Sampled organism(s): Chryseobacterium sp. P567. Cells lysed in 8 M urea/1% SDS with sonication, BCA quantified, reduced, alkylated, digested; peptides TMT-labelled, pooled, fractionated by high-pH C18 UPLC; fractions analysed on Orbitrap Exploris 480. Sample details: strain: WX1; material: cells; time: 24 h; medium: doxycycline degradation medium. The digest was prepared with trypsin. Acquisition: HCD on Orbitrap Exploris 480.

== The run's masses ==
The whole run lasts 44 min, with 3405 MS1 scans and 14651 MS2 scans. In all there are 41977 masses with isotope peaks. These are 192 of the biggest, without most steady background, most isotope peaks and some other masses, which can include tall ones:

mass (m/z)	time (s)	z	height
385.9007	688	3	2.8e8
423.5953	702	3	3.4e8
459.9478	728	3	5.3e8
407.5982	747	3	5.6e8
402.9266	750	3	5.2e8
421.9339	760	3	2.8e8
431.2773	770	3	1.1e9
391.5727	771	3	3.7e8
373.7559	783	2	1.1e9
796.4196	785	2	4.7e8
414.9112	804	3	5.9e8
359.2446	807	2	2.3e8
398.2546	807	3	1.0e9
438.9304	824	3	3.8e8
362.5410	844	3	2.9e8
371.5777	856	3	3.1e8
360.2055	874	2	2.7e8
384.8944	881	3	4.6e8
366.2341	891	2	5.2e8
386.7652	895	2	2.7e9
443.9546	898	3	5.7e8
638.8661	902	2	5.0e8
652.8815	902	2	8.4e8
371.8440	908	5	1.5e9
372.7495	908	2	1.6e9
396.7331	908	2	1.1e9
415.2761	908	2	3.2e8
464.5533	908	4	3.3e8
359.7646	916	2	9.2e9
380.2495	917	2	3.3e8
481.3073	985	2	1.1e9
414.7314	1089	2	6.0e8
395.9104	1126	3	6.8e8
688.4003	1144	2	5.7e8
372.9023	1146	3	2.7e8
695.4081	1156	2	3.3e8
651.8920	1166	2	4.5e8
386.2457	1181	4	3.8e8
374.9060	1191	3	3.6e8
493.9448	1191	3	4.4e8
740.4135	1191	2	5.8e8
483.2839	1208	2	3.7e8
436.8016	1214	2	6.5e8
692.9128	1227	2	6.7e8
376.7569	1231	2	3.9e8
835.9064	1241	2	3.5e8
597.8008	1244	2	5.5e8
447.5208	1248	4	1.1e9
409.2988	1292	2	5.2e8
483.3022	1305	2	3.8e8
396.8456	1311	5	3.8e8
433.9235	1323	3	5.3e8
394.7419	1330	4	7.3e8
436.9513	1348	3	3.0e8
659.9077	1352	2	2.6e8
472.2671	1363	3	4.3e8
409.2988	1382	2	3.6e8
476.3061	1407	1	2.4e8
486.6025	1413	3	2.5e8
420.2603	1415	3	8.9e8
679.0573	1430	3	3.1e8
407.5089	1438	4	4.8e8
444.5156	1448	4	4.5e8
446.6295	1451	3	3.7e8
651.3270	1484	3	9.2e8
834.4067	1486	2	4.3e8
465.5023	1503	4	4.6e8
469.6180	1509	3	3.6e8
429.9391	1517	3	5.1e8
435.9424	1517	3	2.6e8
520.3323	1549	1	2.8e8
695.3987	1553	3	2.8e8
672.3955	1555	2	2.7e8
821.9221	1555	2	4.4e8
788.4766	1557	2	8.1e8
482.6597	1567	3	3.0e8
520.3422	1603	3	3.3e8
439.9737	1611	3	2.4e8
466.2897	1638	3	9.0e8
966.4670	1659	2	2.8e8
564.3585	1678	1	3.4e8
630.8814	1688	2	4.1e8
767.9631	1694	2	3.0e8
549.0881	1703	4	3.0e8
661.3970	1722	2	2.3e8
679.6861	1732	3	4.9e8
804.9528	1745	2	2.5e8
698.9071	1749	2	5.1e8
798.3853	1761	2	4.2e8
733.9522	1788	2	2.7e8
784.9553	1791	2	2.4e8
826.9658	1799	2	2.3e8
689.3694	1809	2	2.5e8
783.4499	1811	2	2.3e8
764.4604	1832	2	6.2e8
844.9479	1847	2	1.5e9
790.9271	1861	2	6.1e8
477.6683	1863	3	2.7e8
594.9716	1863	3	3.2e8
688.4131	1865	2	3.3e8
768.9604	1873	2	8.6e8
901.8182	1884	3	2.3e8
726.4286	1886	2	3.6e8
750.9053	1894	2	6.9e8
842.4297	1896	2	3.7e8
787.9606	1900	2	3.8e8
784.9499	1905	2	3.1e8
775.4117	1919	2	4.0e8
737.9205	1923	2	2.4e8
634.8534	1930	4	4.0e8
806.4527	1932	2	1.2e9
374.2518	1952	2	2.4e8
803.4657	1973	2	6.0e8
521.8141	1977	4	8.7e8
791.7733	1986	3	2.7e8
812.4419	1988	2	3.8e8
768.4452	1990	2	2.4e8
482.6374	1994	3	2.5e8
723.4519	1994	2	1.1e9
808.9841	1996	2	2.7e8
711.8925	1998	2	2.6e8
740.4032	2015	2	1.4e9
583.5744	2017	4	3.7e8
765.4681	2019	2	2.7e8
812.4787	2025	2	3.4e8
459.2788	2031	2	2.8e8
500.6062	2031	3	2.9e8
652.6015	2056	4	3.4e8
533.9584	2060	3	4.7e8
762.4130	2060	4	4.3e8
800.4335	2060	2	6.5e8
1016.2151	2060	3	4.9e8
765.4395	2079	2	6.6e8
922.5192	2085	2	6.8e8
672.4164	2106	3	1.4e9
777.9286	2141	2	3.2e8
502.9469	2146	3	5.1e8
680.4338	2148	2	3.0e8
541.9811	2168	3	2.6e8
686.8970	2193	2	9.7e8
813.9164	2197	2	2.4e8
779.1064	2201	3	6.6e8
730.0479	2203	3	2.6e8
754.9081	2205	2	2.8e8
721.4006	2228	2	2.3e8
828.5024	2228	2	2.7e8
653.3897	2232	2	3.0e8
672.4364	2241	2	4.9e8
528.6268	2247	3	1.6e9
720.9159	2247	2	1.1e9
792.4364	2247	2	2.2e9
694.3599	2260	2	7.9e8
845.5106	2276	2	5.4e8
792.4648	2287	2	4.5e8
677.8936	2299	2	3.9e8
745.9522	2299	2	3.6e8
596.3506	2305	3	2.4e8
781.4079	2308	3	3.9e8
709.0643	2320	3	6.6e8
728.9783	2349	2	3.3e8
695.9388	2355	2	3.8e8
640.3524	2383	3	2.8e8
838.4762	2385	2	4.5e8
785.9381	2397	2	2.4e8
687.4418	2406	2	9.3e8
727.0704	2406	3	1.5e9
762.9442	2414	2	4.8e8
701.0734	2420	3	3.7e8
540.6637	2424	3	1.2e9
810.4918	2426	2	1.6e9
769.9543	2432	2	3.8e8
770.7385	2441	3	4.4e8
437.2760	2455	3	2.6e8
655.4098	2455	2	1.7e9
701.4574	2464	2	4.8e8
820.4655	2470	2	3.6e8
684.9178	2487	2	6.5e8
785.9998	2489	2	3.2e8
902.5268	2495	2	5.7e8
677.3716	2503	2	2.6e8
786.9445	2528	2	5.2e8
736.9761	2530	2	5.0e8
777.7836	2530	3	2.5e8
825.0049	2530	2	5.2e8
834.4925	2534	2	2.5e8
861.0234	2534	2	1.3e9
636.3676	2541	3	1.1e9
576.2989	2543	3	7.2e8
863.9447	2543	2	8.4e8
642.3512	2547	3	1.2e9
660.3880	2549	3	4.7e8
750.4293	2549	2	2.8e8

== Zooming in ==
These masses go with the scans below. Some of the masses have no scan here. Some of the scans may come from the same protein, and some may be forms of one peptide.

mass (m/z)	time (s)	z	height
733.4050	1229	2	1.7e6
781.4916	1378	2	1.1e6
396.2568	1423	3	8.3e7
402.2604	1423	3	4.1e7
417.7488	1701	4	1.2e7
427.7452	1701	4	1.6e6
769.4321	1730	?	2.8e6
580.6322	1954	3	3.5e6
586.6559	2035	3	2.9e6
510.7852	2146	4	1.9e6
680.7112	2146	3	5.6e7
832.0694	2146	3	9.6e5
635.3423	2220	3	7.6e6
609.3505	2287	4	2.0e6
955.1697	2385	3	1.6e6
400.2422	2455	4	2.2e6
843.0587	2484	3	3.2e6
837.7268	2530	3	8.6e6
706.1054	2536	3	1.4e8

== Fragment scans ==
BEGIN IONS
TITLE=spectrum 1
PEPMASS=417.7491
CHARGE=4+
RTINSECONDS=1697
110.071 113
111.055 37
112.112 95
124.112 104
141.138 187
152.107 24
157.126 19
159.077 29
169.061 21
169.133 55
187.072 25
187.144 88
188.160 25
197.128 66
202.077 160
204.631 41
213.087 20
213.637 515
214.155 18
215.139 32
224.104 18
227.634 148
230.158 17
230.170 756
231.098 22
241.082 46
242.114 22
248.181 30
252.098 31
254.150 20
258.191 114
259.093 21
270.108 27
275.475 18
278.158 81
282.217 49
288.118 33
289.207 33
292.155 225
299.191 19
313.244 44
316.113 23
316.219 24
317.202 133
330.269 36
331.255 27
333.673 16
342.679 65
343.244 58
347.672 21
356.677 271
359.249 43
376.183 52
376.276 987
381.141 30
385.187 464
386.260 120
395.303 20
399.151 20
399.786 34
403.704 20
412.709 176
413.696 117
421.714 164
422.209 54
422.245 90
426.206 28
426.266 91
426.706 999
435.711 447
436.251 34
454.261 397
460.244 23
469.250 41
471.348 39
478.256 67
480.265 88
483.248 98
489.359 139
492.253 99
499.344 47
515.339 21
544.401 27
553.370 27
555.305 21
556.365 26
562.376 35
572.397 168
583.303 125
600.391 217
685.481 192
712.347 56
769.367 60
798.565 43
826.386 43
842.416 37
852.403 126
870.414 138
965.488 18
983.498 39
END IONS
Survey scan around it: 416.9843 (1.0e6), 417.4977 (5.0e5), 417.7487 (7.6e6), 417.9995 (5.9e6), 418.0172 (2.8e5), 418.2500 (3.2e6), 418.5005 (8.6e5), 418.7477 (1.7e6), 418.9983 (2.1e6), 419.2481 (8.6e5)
Likeliest peptide: (+229.16)-SHEEGTLIT(-18.01)LK(+229.16), 90%
Source protein: Type VI secretion system needle protein Hcp (EU348_11755, A0A411DN77, Chryseobacterium indologenes)
Peak assignments:
m/z 110.071: H immonium
m/z 159.077: internal GT
m/z 169.061: internal EG-H2O
m/z 169.133: internal IT(-18.01)-CO
m/z 187.072: internal EG
m/z 187.144: internal TL-CO
m/z 197.128: internal IT(-18.01)
m/z 215.139: internal TL
m/z 227.634: b2²⁺
m/z 230.170: whole tag
m/z 231.098: internal EE-CO
m/z 241.082: internal EE-H2O
m/z 259.093: internal EE
m/z 270.108: internal EGT-H2O
m/z 288.118: internal EGT
m/z 289.207: a1
m/z 292.155: b3²⁺
m/z 316.113: internal EEG
m/z 317.202: b1
m/z 343.244: y4²⁺
m/z 347.672: b4-H2O²⁺
m/z 356.677: b4²⁺
m/z 359.249: y1-NH3
m/z 376.183: b5-H2O²⁺
m/z 376.276: y1
m/z 385.187: b5²⁺
m/z 399.786: y5²⁺
m/z 426.266: a2
m/z 426.706: b6-H2O²⁺
m/z 435.711: b6²⁺
m/z 436.251: b2-H2O
m/z 454.261: b2
m/z 471.348: y2-H2O
m/z 483.248: b7-H2O²⁺
m/z 489.359: y2
m/z 492.253: b7²⁺
m/z 555.305: a3
m/z 572.397: y3
m/z 583.303: b3
m/z 685.481: y4
m/z 712.347: b4
m/z 769.367: b5
m/z 798.565: y5
m/z 842.416: a6
m/z 852.403: b6-H2O
m/z 870.414: b6
m/z 965.488: b7-H2O
m/z 983.498: b7

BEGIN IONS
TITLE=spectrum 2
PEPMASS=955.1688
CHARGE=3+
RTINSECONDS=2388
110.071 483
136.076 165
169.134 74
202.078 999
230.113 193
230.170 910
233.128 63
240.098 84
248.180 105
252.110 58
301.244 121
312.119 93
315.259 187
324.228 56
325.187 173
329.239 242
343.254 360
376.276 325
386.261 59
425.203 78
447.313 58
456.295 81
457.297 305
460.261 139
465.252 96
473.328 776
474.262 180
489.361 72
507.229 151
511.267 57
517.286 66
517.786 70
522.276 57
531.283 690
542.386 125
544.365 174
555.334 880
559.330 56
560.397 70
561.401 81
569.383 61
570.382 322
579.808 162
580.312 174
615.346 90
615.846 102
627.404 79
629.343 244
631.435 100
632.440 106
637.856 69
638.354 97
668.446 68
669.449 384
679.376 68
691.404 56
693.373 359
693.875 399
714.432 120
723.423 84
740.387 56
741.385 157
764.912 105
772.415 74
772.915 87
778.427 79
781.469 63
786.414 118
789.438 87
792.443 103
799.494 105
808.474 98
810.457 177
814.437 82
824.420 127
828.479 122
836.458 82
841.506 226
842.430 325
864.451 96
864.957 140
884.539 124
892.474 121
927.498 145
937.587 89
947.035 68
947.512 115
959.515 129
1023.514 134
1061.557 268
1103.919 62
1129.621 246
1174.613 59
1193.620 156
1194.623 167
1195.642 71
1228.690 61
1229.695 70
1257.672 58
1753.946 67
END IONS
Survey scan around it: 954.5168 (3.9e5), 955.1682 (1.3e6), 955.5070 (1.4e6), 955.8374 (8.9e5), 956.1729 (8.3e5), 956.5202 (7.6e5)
Likeliest peptide: (+229.16)-LPDPASHNPVQWVGIMNSM(+15.99)APK(+229.16), 99%
Source protein: Cytochrome C (EG352_13850, A0A1Z3W5U5, Chryseobacterium indologenes)
Peak assignments:
m/z 110.071: H immonium
m/z 230.170: whole tag
m/z 315.259: a1
m/z 325.187: internal PVQ
m/z 343.254: b1
m/z 376.276: y1
m/z 465.252: b7-H2O²⁺
m/z 473.328: y2
m/z 474.262: b7²⁺
m/z 507.229: internal PASHN
m/z 511.267: internal PVQW
m/z 522.276: b8-H2O²⁺
m/z 531.283: b8²⁺
m/z 544.365: y3
m/z 555.334: b3
m/z 579.808: b9²⁺
m/z 580.312: b9²⁺ 13C
m/z 627.404: y4-CH4SO
m/z 629.343: b10²⁺
m/z 691.404: y4
m/z 693.373: b11²⁺
m/z 693.875: b11²⁺ 13C
m/z 714.432: y5-CH4SO
m/z 723.423: b5
m/z 778.427: y5
m/z 786.414: b12²⁺
m/z 792.443: b6-H2O
m/z 810.457: b6
m/z 828.479: y6-CH4SO
m/z 864.451: b14²⁺
m/z 864.957: b14²⁺ 13C
m/z 892.474: y6
m/z 947.512: b7
m/z 959.515: y7-CH4SO
m/z 1023.514: y7
m/z 1061.557: b8
m/z 1129.621: y9-CH4SO
m/z 1193.620: y9
m/z 1194.623: y9 13C
m/z 1228.690: y10-CH4SO
m/z 1229.695: y10-CH4SO 13C
m/z 1257.672: b10

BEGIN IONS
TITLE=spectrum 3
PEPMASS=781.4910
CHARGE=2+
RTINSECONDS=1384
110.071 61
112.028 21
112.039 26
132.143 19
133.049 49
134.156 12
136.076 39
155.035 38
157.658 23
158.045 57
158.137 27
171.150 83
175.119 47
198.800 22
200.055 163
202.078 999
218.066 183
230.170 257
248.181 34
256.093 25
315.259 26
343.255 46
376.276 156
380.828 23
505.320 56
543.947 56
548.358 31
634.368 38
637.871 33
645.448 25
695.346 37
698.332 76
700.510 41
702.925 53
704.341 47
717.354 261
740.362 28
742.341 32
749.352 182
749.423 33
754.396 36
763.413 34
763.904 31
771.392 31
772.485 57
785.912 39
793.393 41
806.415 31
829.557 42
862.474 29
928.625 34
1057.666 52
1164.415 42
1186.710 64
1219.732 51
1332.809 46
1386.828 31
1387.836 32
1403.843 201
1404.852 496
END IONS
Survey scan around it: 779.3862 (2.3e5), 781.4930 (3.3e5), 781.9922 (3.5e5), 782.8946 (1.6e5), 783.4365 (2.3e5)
Likeliest peptide: (+229.16)-IK(+229.16)EVEEK(+229.16), 90%
Source protein: HD domain-containing protein (EU348_04480, A0A411DJA6, Chryseobacterium indologenes)
Peak assignments:
m/z 230.170: whole tag
m/z 315.259: a1
m/z 343.255: b1
m/z 376.276: y1
m/z 505.320: y2
m/z 634.368: y3
m/z 700.510: b2
m/z 772.485: parent-H2O²⁺
m/z 829.557: b3
m/z 862.474: y5
m/z 928.625: b4
m/z 1057.666: b5
m/z 1186.710: b6
m/z 1219.732: y6

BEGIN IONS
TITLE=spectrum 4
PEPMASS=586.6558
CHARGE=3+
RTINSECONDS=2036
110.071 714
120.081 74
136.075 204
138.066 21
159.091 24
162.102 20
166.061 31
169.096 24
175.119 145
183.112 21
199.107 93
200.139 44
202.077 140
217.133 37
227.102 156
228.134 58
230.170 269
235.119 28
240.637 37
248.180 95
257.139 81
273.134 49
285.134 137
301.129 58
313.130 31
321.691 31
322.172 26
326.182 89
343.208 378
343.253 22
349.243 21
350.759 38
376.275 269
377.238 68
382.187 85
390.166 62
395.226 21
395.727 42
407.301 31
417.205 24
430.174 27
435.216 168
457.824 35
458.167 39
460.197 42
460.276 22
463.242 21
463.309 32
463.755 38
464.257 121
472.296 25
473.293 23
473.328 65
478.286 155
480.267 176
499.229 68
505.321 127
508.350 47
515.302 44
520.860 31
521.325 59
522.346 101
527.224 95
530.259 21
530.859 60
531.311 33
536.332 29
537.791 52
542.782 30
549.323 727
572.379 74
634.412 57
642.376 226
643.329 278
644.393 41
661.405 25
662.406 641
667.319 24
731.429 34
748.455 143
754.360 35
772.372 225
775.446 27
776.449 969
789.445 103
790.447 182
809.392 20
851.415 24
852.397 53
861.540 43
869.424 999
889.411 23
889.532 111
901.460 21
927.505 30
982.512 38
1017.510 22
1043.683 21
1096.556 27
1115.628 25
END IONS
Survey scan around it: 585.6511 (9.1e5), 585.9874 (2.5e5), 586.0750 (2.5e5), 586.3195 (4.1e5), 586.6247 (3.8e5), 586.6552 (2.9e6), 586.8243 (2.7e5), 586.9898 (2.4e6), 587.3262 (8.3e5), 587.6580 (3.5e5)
Likeliest peptide: (+229.16)-FTALNLPEYHPAR, 99%
Source protein: Phenylalanine--tRNA ligase alpha subunit (pheS, A0A411DQ78, Chryseobacterium indologenes)
Peak assignments:
m/z 110.071: H immonium
m/z 120.081: F immonium
m/z 136.075: Y immonium
m/z 169.096: internal PA
m/z 175.119: y1
m/z 199.107: internal PE-CO
m/z 200.139: internal LN-CO
m/z 227.102: internal PE
m/z 228.134: internal LN
m/z 230.170: whole tag
m/z 235.119: internal HP
m/z 240.637: y4²⁺
m/z 273.134: internal YH-CO
m/z 301.129: internal YH
m/z 322.172: y5²⁺
m/z 326.182: y3-NH3
m/z 343.208: y3
m/z 349.243: a1
m/z 377.238: b1
m/z 390.166: internal PEY
m/z 430.174: internal EYH
m/z 435.216: y7²⁺
m/z 460.276: b2-H2O
m/z 463.242: y4-NH3
m/z 478.286: b2
m/z 480.267: y4
m/z 521.325: a3
m/z 527.224: internal PEYH
m/z 531.311: b3-H2O
m/z 549.323: b3
m/z 634.412: a4
m/z 643.329: y5
m/z 644.393: b4-H2O
m/z 662.406: b4
m/z 748.455: a5
m/z 754.360: y6-H2O
m/z 772.372: y6
m/z 776.449: b5
m/z 851.415: y7-H2O
m/z 852.397: y7-NH3
m/z 861.540: a6
m/z 869.424: y7
m/z 889.532: b6
m/z 982.512: y8
m/z 1096.556: y9
m/z 1115.628: b8

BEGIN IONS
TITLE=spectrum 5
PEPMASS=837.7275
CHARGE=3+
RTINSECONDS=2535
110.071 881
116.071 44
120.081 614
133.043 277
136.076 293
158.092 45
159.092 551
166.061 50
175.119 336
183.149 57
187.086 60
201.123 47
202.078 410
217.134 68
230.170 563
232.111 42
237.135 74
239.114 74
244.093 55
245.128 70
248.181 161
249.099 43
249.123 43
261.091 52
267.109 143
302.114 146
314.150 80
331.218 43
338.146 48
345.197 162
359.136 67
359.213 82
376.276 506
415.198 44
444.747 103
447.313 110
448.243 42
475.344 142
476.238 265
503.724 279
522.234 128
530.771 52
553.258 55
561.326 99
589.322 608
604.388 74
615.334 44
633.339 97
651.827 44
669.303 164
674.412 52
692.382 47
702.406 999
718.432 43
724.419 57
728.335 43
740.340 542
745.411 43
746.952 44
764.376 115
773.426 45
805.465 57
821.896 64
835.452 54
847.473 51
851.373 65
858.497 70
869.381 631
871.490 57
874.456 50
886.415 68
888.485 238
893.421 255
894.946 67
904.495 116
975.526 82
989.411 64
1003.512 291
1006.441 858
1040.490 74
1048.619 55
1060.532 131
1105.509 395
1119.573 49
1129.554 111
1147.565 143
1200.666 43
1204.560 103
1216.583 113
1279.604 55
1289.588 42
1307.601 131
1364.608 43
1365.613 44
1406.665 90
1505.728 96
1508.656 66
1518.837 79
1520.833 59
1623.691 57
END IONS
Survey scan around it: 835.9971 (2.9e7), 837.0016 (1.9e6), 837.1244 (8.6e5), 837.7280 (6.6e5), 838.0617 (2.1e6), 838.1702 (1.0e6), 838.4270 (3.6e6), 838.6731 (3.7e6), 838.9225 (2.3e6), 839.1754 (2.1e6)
Likeliest peptide: (+229.16)-DMILWDGSC(+57.02)VVHEAFSMER, 99%
Source protein: Quinolinate synthase (nadA, A0A3G5Z0E3, Chryseobacterium indologenes)
Peak assignments:
m/z 110.071: H immonium
m/z 120.081: F immonium
m/z 133.043: C(cam) immonium
m/z 158.092: y1-NH3
m/z 159.092: W immonium
m/z 175.119: y1
m/z 230.170: whole tag
m/z 237.135: internal VH
m/z 239.114: internal HE-CO
m/z 249.099: internal HE-H2O
m/z 261.091: internal ME
m/z 267.109: internal HE
m/z 302.114: internal WD
m/z 338.146: internal HEA
m/z 345.197: b1
m/z 359.136: internal WDG
m/z 415.198: internal LWD
m/z 448.243: a2
m/z 476.238: b2
m/z 503.724: y8²⁺
m/z 522.234: y4
m/z 553.258: y9²⁺
m/z 561.326: a3
m/z 589.322: b3
m/z 669.303: y5
m/z 674.412: a4
m/z 702.406: b4
m/z 740.340: y6
m/z 821.896: b12²⁺
m/z 851.373: y7-H2O
m/z 869.381: y7
m/z 886.415: b13²⁺
m/z 888.485: b5
m/z 989.411: y8-NH3
m/z 1003.512: b6
m/z 1006.441: y8
m/z 1060.532: b7
m/z 1105.509: y9
m/z 1119.573: a8
m/z 1129.554: b8-H2O
m/z 1147.565: b8
m/z 1279.604: a9
m/z 1289.588: b9-H2O
m/z 1307.601: b9
m/z 1364.608: y11
m/z 1365.613: y11 13C
m/z 1406.665: b10
m/z 1505.728: b11
m/z 1508.656: y13
m/z 1623.691: y14

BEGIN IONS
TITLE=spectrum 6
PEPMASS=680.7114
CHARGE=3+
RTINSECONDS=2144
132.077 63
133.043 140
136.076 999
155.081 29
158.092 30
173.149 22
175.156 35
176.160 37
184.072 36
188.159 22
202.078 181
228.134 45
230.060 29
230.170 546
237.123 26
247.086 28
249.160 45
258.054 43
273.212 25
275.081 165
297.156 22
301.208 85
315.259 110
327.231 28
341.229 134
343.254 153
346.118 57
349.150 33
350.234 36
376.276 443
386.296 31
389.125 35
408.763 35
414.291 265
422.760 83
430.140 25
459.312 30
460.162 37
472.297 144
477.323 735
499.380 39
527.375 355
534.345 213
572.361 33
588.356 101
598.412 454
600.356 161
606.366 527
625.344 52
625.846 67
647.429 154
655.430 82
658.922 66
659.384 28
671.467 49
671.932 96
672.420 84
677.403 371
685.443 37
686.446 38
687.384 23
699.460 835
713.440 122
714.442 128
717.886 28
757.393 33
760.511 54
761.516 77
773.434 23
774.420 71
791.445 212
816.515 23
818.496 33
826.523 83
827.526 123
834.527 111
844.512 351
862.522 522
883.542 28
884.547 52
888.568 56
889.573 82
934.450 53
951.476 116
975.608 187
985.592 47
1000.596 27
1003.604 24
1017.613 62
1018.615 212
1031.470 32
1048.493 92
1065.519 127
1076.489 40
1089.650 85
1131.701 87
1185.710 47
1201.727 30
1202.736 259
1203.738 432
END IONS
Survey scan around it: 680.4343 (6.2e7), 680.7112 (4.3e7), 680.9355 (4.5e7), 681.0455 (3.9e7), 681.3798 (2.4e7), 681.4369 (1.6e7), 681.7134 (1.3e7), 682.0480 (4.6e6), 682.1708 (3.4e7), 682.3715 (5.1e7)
Likeliest peptide: (+229.16)-ALIATYINC(+57.02)NAETK(+229.16), 99%
Source protein: Quinolinate synthase (nadA, A0A3G5Z0E3, Chryseobacterium indologenes)
Peak assignments:
m/z 133.043: C(cam) immonium
m/z 136.076: Y immonium
m/z 228.134: internal IN
m/z 230.170: whole tag
m/z 247.086: internal NC(+57.02)-CO
m/z 273.212: a1
m/z 275.081: internal NC(+57.02)
m/z 301.208: b1
m/z 346.118: internal C(+57.02)NA
m/z 376.276: y1
m/z 386.296: a2
m/z 389.125: internal NC(+57.02)N
m/z 414.291: b2
m/z 459.312: y2-H2O
m/z 460.162: internal NC(+57.02)NA
m/z 477.323: y2
m/z 499.380: a3
m/z 527.375: b3
m/z 588.356: y3-H2O
m/z 598.412: b4
m/z 606.366: y3
m/z 671.467: a5
m/z 677.403: y4
m/z 699.460: b5
m/z 773.434: y5-H2O
m/z 774.420: y5-NH3
m/z 791.445: y5
m/z 834.527: a6
m/z 844.512: b6-H2O
m/z 862.522: b6
m/z 934.450: y6-NH3
m/z 951.476: y6
m/z 975.608: b7
m/z 1048.493: y7-NH3
m/z 1065.519: y7
m/z 1089.650: b8

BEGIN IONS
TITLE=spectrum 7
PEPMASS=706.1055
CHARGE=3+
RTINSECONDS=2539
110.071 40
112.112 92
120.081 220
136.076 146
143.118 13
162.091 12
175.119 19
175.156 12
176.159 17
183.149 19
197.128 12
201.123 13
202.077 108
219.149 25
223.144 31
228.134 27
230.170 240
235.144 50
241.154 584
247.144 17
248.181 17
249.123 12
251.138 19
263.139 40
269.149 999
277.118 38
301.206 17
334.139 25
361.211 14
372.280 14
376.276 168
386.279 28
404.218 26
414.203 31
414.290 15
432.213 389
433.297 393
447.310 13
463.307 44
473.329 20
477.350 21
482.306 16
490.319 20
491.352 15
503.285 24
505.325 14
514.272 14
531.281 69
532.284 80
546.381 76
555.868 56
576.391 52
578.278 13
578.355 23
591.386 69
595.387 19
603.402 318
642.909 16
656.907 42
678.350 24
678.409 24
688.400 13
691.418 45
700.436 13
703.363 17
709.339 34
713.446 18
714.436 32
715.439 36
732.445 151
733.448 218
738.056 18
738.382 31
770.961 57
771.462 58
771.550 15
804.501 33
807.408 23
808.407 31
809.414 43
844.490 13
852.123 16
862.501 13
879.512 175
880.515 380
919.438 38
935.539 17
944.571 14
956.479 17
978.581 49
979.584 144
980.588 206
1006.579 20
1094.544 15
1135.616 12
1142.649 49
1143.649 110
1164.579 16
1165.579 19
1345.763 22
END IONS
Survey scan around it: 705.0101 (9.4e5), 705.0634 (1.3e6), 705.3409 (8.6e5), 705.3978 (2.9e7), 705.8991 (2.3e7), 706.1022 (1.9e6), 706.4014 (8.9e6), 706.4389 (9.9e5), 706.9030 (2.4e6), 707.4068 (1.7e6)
Likeliest peptide: (+229.16)-ALK(+229.16)PIEAMLDLSK(+229.16), 90%
Source protein: Quinolinate synthase (nadA, A0A3G5Z0E3, Chryseobacterium indologenes)
Peak assignments:
m/z 230.170: whole tag
m/z 301.206: b1
m/z 376.276: y1
m/z 386.279: b3²⁺
m/z 414.290: b2
m/z 463.307: y2
m/z 555.868: b6²⁺
m/z 576.391: y3
m/z 591.386: b7²⁺
m/z 656.907: b8²⁺
m/z 691.418: y4
m/z 700.436: parent-NH3³⁺
m/z 713.446: b9²⁺
m/z 770.961: b10²⁺
m/z 771.462: b10²⁺ 13C
m/z 771.550: b3
m/z 804.501: y5
m/z 862.501: b12-NH3²⁺
m/z 935.539: y6
m/z 1006.579: y7
m/z 1135.616: y8
m/z 1345.763: y10

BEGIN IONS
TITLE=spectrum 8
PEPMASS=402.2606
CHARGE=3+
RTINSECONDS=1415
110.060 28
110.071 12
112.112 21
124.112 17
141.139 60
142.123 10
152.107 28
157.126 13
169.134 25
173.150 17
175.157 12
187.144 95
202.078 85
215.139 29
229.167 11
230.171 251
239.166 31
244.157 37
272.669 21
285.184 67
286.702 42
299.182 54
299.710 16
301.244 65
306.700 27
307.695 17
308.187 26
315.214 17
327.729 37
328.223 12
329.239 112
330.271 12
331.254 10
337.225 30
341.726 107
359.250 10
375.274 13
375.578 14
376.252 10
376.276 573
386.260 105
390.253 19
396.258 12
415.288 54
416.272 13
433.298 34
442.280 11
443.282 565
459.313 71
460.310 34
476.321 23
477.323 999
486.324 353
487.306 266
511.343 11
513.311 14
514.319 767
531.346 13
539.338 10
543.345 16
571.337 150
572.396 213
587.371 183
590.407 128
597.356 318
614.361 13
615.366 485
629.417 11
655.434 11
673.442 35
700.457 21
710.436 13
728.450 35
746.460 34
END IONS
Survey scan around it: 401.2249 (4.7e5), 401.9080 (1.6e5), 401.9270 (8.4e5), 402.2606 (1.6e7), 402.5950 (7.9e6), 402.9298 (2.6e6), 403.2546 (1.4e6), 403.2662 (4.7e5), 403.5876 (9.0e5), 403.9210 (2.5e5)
Likeliest peptide: (+229.16)-VGGATLTK(+229.16), 99%
Source protein: Malate dehydrogenase (EG352_09885, A0A1Z3W3L9, Chryseobacterium indologenes)
Peak assignments:
m/z 187.144: internal TL-CO
m/z 215.139: internal TL
m/z 230.171: whole tag
m/z 239.166: y2²⁺
m/z 286.702: y3-H2O²⁺
m/z 301.244: a1
m/z 329.239: b1
m/z 337.225: y4-H2O²⁺
m/z 359.250: y1-NH3
m/z 376.276: y1
m/z 386.260: b2
m/z 396.258: parent-H2O³⁺
m/z 415.288: a3
m/z 443.282: b3
m/z 459.313: y2-H2O
m/z 477.323: y2
m/z 486.324: a4
m/z 514.319: b4
m/z 572.396: y3-H2O
m/z 587.371: a5
m/z 590.407: y3
m/z 597.356: b5-H2O
m/z 615.366: b5
m/z 673.442: y4-H2O
m/z 700.457: a6
m/z 710.436: b6-H2O
m/z 728.450: b6

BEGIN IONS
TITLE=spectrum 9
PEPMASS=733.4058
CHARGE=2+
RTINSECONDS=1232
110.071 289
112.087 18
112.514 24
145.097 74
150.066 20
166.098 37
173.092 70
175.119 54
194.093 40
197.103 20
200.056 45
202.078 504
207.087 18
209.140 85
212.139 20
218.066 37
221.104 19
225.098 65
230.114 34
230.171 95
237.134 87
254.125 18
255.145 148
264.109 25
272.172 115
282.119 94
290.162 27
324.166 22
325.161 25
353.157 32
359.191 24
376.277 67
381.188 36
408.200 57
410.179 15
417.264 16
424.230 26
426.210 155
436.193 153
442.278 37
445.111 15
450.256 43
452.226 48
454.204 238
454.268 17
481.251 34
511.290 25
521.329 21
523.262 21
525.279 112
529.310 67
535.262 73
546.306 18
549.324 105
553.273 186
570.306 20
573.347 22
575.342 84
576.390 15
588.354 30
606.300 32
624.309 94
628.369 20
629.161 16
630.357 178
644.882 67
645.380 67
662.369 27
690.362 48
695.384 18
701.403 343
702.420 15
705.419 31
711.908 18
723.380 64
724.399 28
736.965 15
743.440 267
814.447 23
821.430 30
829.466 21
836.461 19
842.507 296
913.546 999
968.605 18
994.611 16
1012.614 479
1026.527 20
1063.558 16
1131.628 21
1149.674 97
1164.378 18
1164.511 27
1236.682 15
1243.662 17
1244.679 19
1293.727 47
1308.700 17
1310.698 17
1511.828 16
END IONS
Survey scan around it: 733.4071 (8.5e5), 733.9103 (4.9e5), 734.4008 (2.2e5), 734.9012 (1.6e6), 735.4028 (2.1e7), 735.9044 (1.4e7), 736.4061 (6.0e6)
Likeliest peptide: TAGSHVAVITSGIPR, 90%
Source protein: Malate dehydrogenase (EG352_09885, A0A1Z3W3L9, Chryseobacterium indologenes)
Peak assignments:
m/z 110.071: H immonium
m/z 112.087: R-NH3 immonium
m/z 145.097: a2
m/z 173.092: b2
m/z 175.119: y1
m/z 197.103: internal SH-CO
m/z 207.087: internal SH-H2O
m/z 209.140: internal HV-CO
m/z 225.098: internal SH
m/z 230.114: b3
m/z 237.134: internal HV
m/z 255.145: y2-NH3
m/z 264.109: internal GSH-H2O
m/z 272.172: y2
m/z 282.119: internal GSH
m/z 324.166: internal SHV
m/z 353.157: internal AGSH
m/z 359.191: internal ITSG
m/z 381.188: internal GSHV
m/z 426.210: a5
m/z 436.193: b5-H2O
m/z 442.278: y4
m/z 454.204: b5
m/z 525.279: a6
m/z 529.310: y5
m/z 535.262: b6-H2O
m/z 553.273: b6
m/z 575.342: y11²⁺
m/z 606.300: b7-H2O
m/z 624.309: b7
m/z 630.357: y6
m/z 695.384: a8
m/z 723.380: b8
m/z 724.399: parent-H2O²⁺
m/z 743.440: y7
m/z 836.461: b9
m/z 842.507: y8
m/z 913.546: y9
m/z 994.611: y10-H2O
m/z 1012.614: y10
m/z 1063.558: b12-H2O
m/z 1149.674: y11
m/z 1293.727: y13

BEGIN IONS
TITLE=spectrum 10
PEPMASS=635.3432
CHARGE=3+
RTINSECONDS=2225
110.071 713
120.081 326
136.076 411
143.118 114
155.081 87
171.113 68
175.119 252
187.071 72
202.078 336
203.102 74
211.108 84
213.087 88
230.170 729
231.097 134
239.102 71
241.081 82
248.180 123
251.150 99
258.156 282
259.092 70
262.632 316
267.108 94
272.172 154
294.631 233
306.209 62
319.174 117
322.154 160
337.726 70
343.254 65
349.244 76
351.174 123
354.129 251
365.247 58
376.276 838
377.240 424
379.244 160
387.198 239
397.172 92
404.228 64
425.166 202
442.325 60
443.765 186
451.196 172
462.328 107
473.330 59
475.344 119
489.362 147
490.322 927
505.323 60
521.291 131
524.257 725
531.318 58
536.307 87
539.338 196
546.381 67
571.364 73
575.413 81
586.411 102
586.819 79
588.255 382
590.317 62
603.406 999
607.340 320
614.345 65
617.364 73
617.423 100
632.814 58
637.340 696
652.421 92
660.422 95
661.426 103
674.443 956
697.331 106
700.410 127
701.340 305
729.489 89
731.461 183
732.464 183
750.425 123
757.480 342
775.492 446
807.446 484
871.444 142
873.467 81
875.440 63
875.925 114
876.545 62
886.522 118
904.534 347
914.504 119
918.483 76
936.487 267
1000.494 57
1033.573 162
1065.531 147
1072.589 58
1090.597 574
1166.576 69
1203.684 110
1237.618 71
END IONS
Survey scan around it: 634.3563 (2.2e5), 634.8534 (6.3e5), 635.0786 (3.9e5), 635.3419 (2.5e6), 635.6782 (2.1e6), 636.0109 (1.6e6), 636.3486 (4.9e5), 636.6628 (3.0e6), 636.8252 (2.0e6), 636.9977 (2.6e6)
Likeliest peptide: (+229.16)-FIIATEEGILHEM(+15.99)R, 99%
Source protein: Quinolinate synthase (nadA, A0A3G5Z0E3, Chryseobacterium indologenes)
Peak assignments:
m/z 110.071: H immonium
m/z 120.081: F immonium
m/z 143.118: internal GI-CO
m/z 171.113: internal GI
m/z 175.119: y1
m/z 187.071: internal EG
m/z 203.102: internal TE-CO
m/z 213.087: internal TE-H2O
m/z 230.170: whole tag
m/z 231.097: internal TE
m/z 241.081: internal EE-H2O
m/z 251.150: internal LH
m/z 258.156: y2-CH4SO
m/z 259.092: internal EE
m/z 262.632: y4-CH4SO²⁺
m/z 267.108: internal HE
m/z 294.631: y4²⁺
m/z 319.174: y5-CH4SO²⁺
m/z 322.154: y2
m/z 349.244: a1
m/z 351.174: y5²⁺
m/z 377.240: b1
m/z 387.198: y3-CH4SO
m/z 451.196: y3
m/z 462.328: a2
m/z 490.322: b2
m/z 524.257: y4-CH4SO
m/z 575.413: a3
m/z 588.255: y4
m/z 603.406: b3
m/z 637.340: y5-CH4SO
m/z 674.443: b4
m/z 701.340: y5
m/z 750.425: y6-CH4SO
m/z 757.480: b5-H2O
m/z 775.492: b5
m/z 807.446: y7-CH4SO
m/z 871.444: y7
m/z 886.522: b6-H2O
m/z 904.534: b6
m/z 936.487: y8-CH4SO
m/z 1000.494: y8
m/z 1033.573: b7
m/z 1065.531: y9-CH4SO
m/z 1072.589: b8-H2O
m/z 1090.597: b8
m/z 1166.576: y10-CH4SO
m/z 1203.684: b9
m/z 1237.618: y11-CH4SO

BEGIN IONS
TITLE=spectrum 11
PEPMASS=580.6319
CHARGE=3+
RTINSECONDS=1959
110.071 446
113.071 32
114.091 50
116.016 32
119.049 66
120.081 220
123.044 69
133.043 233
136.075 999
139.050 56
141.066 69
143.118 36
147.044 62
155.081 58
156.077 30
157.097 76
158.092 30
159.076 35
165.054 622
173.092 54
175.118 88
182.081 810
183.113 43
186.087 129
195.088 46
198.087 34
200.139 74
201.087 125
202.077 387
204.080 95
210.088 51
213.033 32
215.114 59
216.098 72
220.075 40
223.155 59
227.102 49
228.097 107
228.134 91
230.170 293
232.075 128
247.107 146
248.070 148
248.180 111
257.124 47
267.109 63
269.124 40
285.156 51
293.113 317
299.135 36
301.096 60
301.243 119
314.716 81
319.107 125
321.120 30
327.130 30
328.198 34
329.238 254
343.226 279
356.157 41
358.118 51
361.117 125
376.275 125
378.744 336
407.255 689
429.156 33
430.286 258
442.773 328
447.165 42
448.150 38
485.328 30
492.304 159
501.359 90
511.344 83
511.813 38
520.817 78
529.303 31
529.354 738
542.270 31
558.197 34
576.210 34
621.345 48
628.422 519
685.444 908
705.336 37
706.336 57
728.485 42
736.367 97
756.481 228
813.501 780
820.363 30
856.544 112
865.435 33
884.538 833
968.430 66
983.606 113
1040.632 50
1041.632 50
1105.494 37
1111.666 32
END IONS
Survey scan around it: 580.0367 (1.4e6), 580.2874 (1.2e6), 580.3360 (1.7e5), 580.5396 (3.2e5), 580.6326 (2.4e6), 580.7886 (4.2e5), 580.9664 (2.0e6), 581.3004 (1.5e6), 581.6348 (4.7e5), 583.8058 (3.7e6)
Likeliest peptide: (+229.16)-VTVVGAGAVGASC(+57.02)AEY, 99%
Source protein: Malate dehydrogenase (EG352_09885, A0A1Z3W3L9, Chryseobacterium indologenes)
Peak assignments:
m/z 133.043: C(cam) immonium
m/z 136.075: Y immonium
m/z 141.066: internal AS-H2O
m/z 157.097: internal VG
m/z 159.076: internal AS
m/z 173.092: internal AE-CO
m/z 182.081: y1
m/z 186.087: internal GAG
m/z 198.087: internal GAS-H2O
m/z 201.087: internal AE
m/z 204.080: internal C(+57.02)A-CO
m/z 216.098: internal GAS
m/z 220.075: internal SC(+57.02)-CO
m/z 228.134: internal VGA
m/z 230.170: whole tag
m/z 232.075: internal C(+57.02)A
m/z 248.070: internal SC(+57.02)
m/z 257.124: internal GAGA
m/z 285.156: internal VGAG
m/z 293.113: y2-H2O
m/z 301.096: internal ASC(+57.02)-H2O
m/z 301.243: a1
m/z 319.107: internal ASC(+57.02)
m/z 329.238: b1
m/z 361.117: internal C(+57.02)AE
m/z 430.286: b2
m/z 448.150: internal SC(+57.02)AE
m/z 501.359: a3
m/z 511.344: b3-H2O
m/z 529.354: b3
m/z 628.422: b4
m/z 685.444: b5
m/z 728.485: a6
m/z 756.481: b6
m/z 813.501: b7
m/z 856.544: a8
m/z 884.538: b8
m/z 983.606: b9
m/z 1040.632: b10
m/z 1041.632: b10 13C
m/z 1111.666: b11

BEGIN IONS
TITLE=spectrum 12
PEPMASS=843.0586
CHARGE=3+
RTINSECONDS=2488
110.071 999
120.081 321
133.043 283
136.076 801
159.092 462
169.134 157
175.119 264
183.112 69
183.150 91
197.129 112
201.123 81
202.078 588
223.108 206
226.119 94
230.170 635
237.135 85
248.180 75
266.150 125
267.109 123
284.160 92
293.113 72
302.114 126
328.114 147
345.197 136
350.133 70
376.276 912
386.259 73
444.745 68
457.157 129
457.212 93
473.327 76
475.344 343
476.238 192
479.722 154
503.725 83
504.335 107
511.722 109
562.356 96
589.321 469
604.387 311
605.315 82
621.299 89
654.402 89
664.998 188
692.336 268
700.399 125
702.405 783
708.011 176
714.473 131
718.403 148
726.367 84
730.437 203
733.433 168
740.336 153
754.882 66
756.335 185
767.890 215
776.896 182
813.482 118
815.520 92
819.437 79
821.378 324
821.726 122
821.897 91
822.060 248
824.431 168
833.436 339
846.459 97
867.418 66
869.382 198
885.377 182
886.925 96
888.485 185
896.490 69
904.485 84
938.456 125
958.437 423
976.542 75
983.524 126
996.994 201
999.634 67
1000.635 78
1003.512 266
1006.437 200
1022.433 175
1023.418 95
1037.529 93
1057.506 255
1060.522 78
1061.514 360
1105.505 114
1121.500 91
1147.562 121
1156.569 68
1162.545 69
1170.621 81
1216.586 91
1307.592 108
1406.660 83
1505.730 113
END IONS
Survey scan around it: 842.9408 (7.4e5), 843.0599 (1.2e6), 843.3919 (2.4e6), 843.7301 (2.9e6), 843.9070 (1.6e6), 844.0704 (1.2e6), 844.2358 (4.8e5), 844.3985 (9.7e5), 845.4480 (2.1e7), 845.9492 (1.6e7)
Against scan 5, this peptide measures about 15.99 Da heavier. Shared peaks include that scan's b6, b7, b8, b9, b10, b11, b12²⁺ and y1. Moved by the same mass, divided by the ion's charge: scan 5's y6 to 756.335, y7 to 885.377, y8 to 1022.433, y8²⁺ to 511.722, y9 to 1121.500.
Likeliest peptide: (+229.16)-DMILWDGSC(+57.02)VVHEAFSM(+15.99)ER, 99%
Source protein: Quinolinate synthase (nadA, A0A3G5Z0E3, Chryseobacterium indologenes)
Peak assignments:
m/z 110.071: H immonium
m/z 120.081: F immonium
m/z 133.043: C(cam) immonium
m/z 159.092: W immonium
m/z 175.119: y1
m/z 230.170: whole tag
m/z 345.197: b1
m/z 476.238: b2
m/z 479.722: y8-CH4SO²⁺
m/z 511.722: y8²⁺
m/z 589.321: b3
m/z 621.299: y5-CH4SO
m/z 692.336: y6-CH4SO
m/z 702.405: b4
m/z 756.335: y6
m/z 821.378: y7-CH4SO
m/z 821.726: parent-CH4SO³⁺
m/z 821.897: b12²⁺
m/z 822.060: parent-CH4SO³⁺ 13C
m/z 885.377: y7
m/z 888.485: b5
m/z 958.437: y8-CH4SO
m/z 1003.512: b6
m/z 1022.433: y8
m/z 1057.506: y9-CH4SO
m/z 1060.522: b7
m/z 1121.500: y9
m/z 1147.562: b8
m/z 1156.569: y10-CH4SO
m/z 1307.592: b9
m/z 1406.660: b10
m/z 1505.730: b11

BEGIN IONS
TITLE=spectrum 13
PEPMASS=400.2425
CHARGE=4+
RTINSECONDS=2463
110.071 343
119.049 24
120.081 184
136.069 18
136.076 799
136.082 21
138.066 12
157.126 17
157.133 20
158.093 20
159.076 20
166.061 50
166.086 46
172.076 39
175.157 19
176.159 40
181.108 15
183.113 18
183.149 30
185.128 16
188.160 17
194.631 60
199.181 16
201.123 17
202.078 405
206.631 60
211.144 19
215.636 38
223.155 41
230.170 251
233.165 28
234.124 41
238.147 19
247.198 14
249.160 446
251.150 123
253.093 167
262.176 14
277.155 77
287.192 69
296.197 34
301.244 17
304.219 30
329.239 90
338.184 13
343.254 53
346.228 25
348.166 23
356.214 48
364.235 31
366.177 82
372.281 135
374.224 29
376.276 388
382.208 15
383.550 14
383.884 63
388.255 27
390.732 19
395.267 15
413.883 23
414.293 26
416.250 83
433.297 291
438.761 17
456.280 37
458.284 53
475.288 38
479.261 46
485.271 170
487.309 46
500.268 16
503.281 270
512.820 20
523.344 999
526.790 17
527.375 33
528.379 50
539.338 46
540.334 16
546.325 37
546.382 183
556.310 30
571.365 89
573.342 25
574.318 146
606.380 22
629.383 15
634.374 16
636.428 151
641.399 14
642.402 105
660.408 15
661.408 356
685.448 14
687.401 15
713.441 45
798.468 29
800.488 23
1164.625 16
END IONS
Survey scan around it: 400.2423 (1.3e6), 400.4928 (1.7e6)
Likeliest peptide: (+229.16)-WSALLHDIGK(+229.16), 99%
Source protein: HD domain-containing protein (EU348_04480, A0A411DJA6, Chryseobacterium indologenes)
Peak assignments:
m/z 110.071: H immonium
m/z 230.170: whole tag
m/z 364.235: internal LLH
m/z 366.177: internal LHD
m/z 376.276: y1
m/z 388.255: a1
m/z 390.732: y5-H2O²⁺
m/z 416.250: b1
m/z 433.297: y2
m/z 456.280: y6²⁺
m/z 475.288: a2
m/z 479.261: internal LLHD
m/z 485.271: b2-H2O
m/z 503.281: b2
m/z 512.820: y7²⁺
m/z 526.790: b7²⁺
m/z 539.338: y8-H2O²⁺
m/z 546.325: a3
m/z 546.382: y3
m/z 556.310: b3-H2O
m/z 574.318: b3
m/z 661.408: y4
m/z 687.401: b4
m/z 798.468: y5
m/z 800.488: b5

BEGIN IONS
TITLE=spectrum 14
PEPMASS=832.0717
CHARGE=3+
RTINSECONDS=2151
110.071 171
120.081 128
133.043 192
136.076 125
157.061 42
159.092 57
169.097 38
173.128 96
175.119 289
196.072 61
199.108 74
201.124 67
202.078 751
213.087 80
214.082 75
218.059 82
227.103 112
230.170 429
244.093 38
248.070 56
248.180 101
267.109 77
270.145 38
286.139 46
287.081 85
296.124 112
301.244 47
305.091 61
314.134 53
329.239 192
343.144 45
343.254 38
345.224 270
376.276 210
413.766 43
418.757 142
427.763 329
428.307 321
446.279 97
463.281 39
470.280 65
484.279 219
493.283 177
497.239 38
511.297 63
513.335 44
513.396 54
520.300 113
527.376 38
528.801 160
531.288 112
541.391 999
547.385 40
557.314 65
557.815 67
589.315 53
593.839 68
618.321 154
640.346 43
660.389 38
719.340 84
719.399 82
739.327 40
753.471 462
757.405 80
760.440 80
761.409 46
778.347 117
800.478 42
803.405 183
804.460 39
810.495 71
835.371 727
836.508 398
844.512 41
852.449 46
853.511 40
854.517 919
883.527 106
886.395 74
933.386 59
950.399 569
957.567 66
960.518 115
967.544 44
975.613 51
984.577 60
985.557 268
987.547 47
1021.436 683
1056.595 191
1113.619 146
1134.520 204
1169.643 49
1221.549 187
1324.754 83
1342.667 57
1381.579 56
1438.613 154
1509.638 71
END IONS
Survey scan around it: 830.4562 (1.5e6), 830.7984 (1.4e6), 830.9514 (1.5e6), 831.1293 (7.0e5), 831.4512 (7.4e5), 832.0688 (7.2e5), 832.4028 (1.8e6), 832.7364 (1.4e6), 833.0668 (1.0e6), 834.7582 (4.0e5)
Likeliest peptide: (+229.16)-VVLPDTMAGC(+57.02)SLADGC(+57.02)SGEGLR, 99%
Source protein: Quinolinate synthase (nadA, A0A3G5Z0E3, Chryseobacterium indologenes)
Peak assignments:
m/z 133.043: C(cam) immonium
m/z 173.128: internal SL-CO
m/z 175.119: y1
m/z 201.124: internal SL
m/z 213.087: internal PD
m/z 218.059: internal GC(+57.02)
m/z 230.170: whole tag
m/z 244.093: internal ADG
m/z 248.070: internal C(+57.02)S
m/z 287.081: internal GC(+57.02)S-H2O
m/z 296.124: internal PDT-H2O
m/z 301.244: a1
m/z 305.091: internal GC(+57.02)S
m/z 314.134: internal PDT
m/z 329.239: b1
m/z 345.224: y3
m/z 428.307: b2
m/z 513.396: a3
m/z 531.288: y5
m/z 541.391: b3
m/z 618.321: y6
m/z 753.471: b5
m/z 778.347: y7
m/z 835.371: y8
m/z 836.508: b6-H2O
m/z 854.517: b6
m/z 950.399: y9
m/z 957.567: a7
m/z 967.544: b7-H2O
m/z 985.557: b7
m/z 1021.436: y10
m/z 1056.595: b8
m/z 1113.619: b9
m/z 1134.520: y11
m/z 1221.549: y12
m/z 1342.667: b11-H2O
m/z 1381.579: y13
m/z 1438.613: y14
m/z 1509.638: y15

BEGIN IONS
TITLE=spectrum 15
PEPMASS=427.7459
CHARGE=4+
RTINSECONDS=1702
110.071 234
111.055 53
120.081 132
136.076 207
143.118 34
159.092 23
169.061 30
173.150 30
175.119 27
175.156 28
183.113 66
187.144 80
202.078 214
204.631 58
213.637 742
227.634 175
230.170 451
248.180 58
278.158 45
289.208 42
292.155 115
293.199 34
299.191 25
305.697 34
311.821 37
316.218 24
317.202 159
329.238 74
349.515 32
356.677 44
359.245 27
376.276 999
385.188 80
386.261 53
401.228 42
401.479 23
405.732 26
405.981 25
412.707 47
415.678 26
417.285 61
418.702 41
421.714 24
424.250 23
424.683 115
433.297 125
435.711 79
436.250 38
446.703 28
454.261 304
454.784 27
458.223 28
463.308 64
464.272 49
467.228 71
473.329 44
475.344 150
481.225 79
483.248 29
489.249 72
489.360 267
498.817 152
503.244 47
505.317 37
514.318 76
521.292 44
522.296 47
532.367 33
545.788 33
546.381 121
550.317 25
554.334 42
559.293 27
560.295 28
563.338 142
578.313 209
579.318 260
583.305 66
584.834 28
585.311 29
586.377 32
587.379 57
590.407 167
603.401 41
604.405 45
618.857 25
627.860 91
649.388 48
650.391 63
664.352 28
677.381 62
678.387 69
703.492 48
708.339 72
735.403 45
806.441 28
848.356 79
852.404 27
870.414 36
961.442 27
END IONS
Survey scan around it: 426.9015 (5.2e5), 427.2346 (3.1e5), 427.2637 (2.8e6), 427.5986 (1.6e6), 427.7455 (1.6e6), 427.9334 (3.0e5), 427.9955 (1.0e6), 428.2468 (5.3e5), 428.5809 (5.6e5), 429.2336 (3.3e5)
Likeliest peptide: unknown

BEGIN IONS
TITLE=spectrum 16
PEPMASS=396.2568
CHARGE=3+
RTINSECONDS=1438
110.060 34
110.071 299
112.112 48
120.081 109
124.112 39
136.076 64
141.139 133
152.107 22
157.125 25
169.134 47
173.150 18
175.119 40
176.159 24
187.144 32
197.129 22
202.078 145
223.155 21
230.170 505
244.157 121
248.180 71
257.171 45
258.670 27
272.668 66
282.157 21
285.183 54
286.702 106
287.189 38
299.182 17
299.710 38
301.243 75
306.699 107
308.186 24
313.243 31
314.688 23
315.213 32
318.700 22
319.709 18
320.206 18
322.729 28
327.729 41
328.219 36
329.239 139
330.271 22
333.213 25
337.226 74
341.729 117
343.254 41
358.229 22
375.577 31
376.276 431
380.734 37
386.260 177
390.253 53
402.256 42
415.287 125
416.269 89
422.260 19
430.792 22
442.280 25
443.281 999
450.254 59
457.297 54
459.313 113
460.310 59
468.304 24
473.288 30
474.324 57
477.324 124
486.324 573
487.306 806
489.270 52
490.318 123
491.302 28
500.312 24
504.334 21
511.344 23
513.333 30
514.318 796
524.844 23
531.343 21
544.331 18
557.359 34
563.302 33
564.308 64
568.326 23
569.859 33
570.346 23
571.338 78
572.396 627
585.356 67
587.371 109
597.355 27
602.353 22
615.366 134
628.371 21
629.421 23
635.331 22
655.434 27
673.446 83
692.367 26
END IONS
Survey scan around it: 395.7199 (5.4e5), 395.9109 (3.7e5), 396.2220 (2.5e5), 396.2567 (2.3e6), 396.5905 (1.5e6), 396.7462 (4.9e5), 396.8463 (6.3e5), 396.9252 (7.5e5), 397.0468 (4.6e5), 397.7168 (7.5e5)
Relative to scan 8, this peptide measures about 18.01 Da lighter. The peaks in common include scan 8's b1, b2, b3, b4, b5 and y1. Moved by the same mass: that scan's y2 to 459.313, y3 to 572.396.
Likeliest peptide: (+229.16)-VGGATLT(-18.01)K(+229.16), 55%
Source protein: Malate dehydrogenase (EG352_09885, A0A1Z3W3L9, Chryseobacterium indologenes), if the peptide is right
Peak assignments:
m/z 169.134: internal LT(-18.01)-CO
m/z 197.129: internal LT(-18.01)
m/z 230.170: whole tag
m/z 286.702: y3²⁺
m/z 301.243: a1
m/z 328.219: y4-H2O²⁺
m/z 329.239: b1
m/z 337.226: y4²⁺
m/z 376.276: y1
m/z 386.260: b2
m/z 390.253: parent-H2O³⁺
m/z 415.287: a3
m/z 443.281: b3
m/z 459.313: y2
m/z 486.324: a4
m/z 514.318: b4
m/z 572.396: y3
m/z 587.371: a5
m/z 597.355: b5-H2O
m/z 615.366: b5
m/z 655.434: y4-H2O
m/z 673.446: y4

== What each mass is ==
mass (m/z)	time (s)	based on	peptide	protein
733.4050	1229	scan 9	TAGSHVAVITSGIPR	Malate dehydrogenase (A0A1Z3W3L9)
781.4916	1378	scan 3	(+229.16)-IK(+229.16)EVEEK(+229.16)	HD domain-containing protein (A0A411DJA6)
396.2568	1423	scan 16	(+229.16)-VGGATLT(-18.01)K(+229.16) (uncertain)	Malate dehydrogenase (A0A1Z3W3L9), if the peptide is right
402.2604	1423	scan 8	(+229.16)-VGGATLTK(+229.16)	Malate dehydrogenase (A0A1Z3W3L9)
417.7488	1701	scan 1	(+229.16)-SHEEGTLIT(-18.01)LK(+229.16)	Type VI secretion system needle protein Hcp (A0A411DN77)
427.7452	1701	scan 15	unknown	-
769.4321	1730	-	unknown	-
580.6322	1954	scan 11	(+229.16)-VTVVGAGAVGASC(+57.02)AEY	Malate dehydrogenase (A0A1Z3W3L9)
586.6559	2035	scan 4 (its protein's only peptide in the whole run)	(+229.16)-FTALNLPEYHPAR	pheS (rests on one peptide)
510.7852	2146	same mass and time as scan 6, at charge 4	(+229.16)-ALIATYINC(+57.02)NAETK(+229.16)	nadA
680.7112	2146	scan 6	(+229.16)-ALIATYINC(+57.02)NAETK(+229.16)	nadA
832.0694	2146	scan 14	(+229.16)-VVLPDTMAGC(+57.02)SLADGC(+57.02)SGEGLR	nadA
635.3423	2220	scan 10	(+229.16)-FIIATEEGILHEM(+15.99)R	nadA
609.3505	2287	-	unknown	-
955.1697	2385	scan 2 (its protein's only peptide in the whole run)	(+229.16)-LPDPASHNPVQWVGIMNSM(+15.99)APK(+229.16)	Cytochrome C (A0A1Z3W5U5) (rests on one peptide)
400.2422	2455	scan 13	(+229.16)-WSALLHDIGK(+229.16)	HD domain-containing protein (A0A411DJA6)
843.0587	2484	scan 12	(+229.16)-DMILWDGSC(+57.02)VVHEAFSM(+15.99)ER	nadA
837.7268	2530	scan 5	(+229.16)-DMILWDGSC(+57.02)VVHEAFSMER	nadA
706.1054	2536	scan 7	(+229.16)-ALK(+229.16)PIEAMLDLSK(+229.16)	nadA

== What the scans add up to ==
- Scans 3 and 13: 2 peptides of HD domain-containing protein (EU348_04480, A0A411DJA6, Chryseobacterium indologenes). These scans cover residues 282-291 and 401-407 of its 472 residues.
- Scans 5, 6, 7, 10, 12 and 14: 5 peptides of Quinolinate synthase (nadA, A0A3G5Z0E3, Chryseobacterium indologenes). These scans cover residues 103-124, 133-146, 190-208, 256-269 and 324-336 of its 339 residues.
- Scans 8, 9 and 11: 3 peptides of Malate dehydrogenase (EG352_09885, A0A1Z3W3L9, Chryseobacterium indologenes). These scans cover residues 3-18, 68-82 and 212-219 of its 308 residues. Scan 16 may belong here too.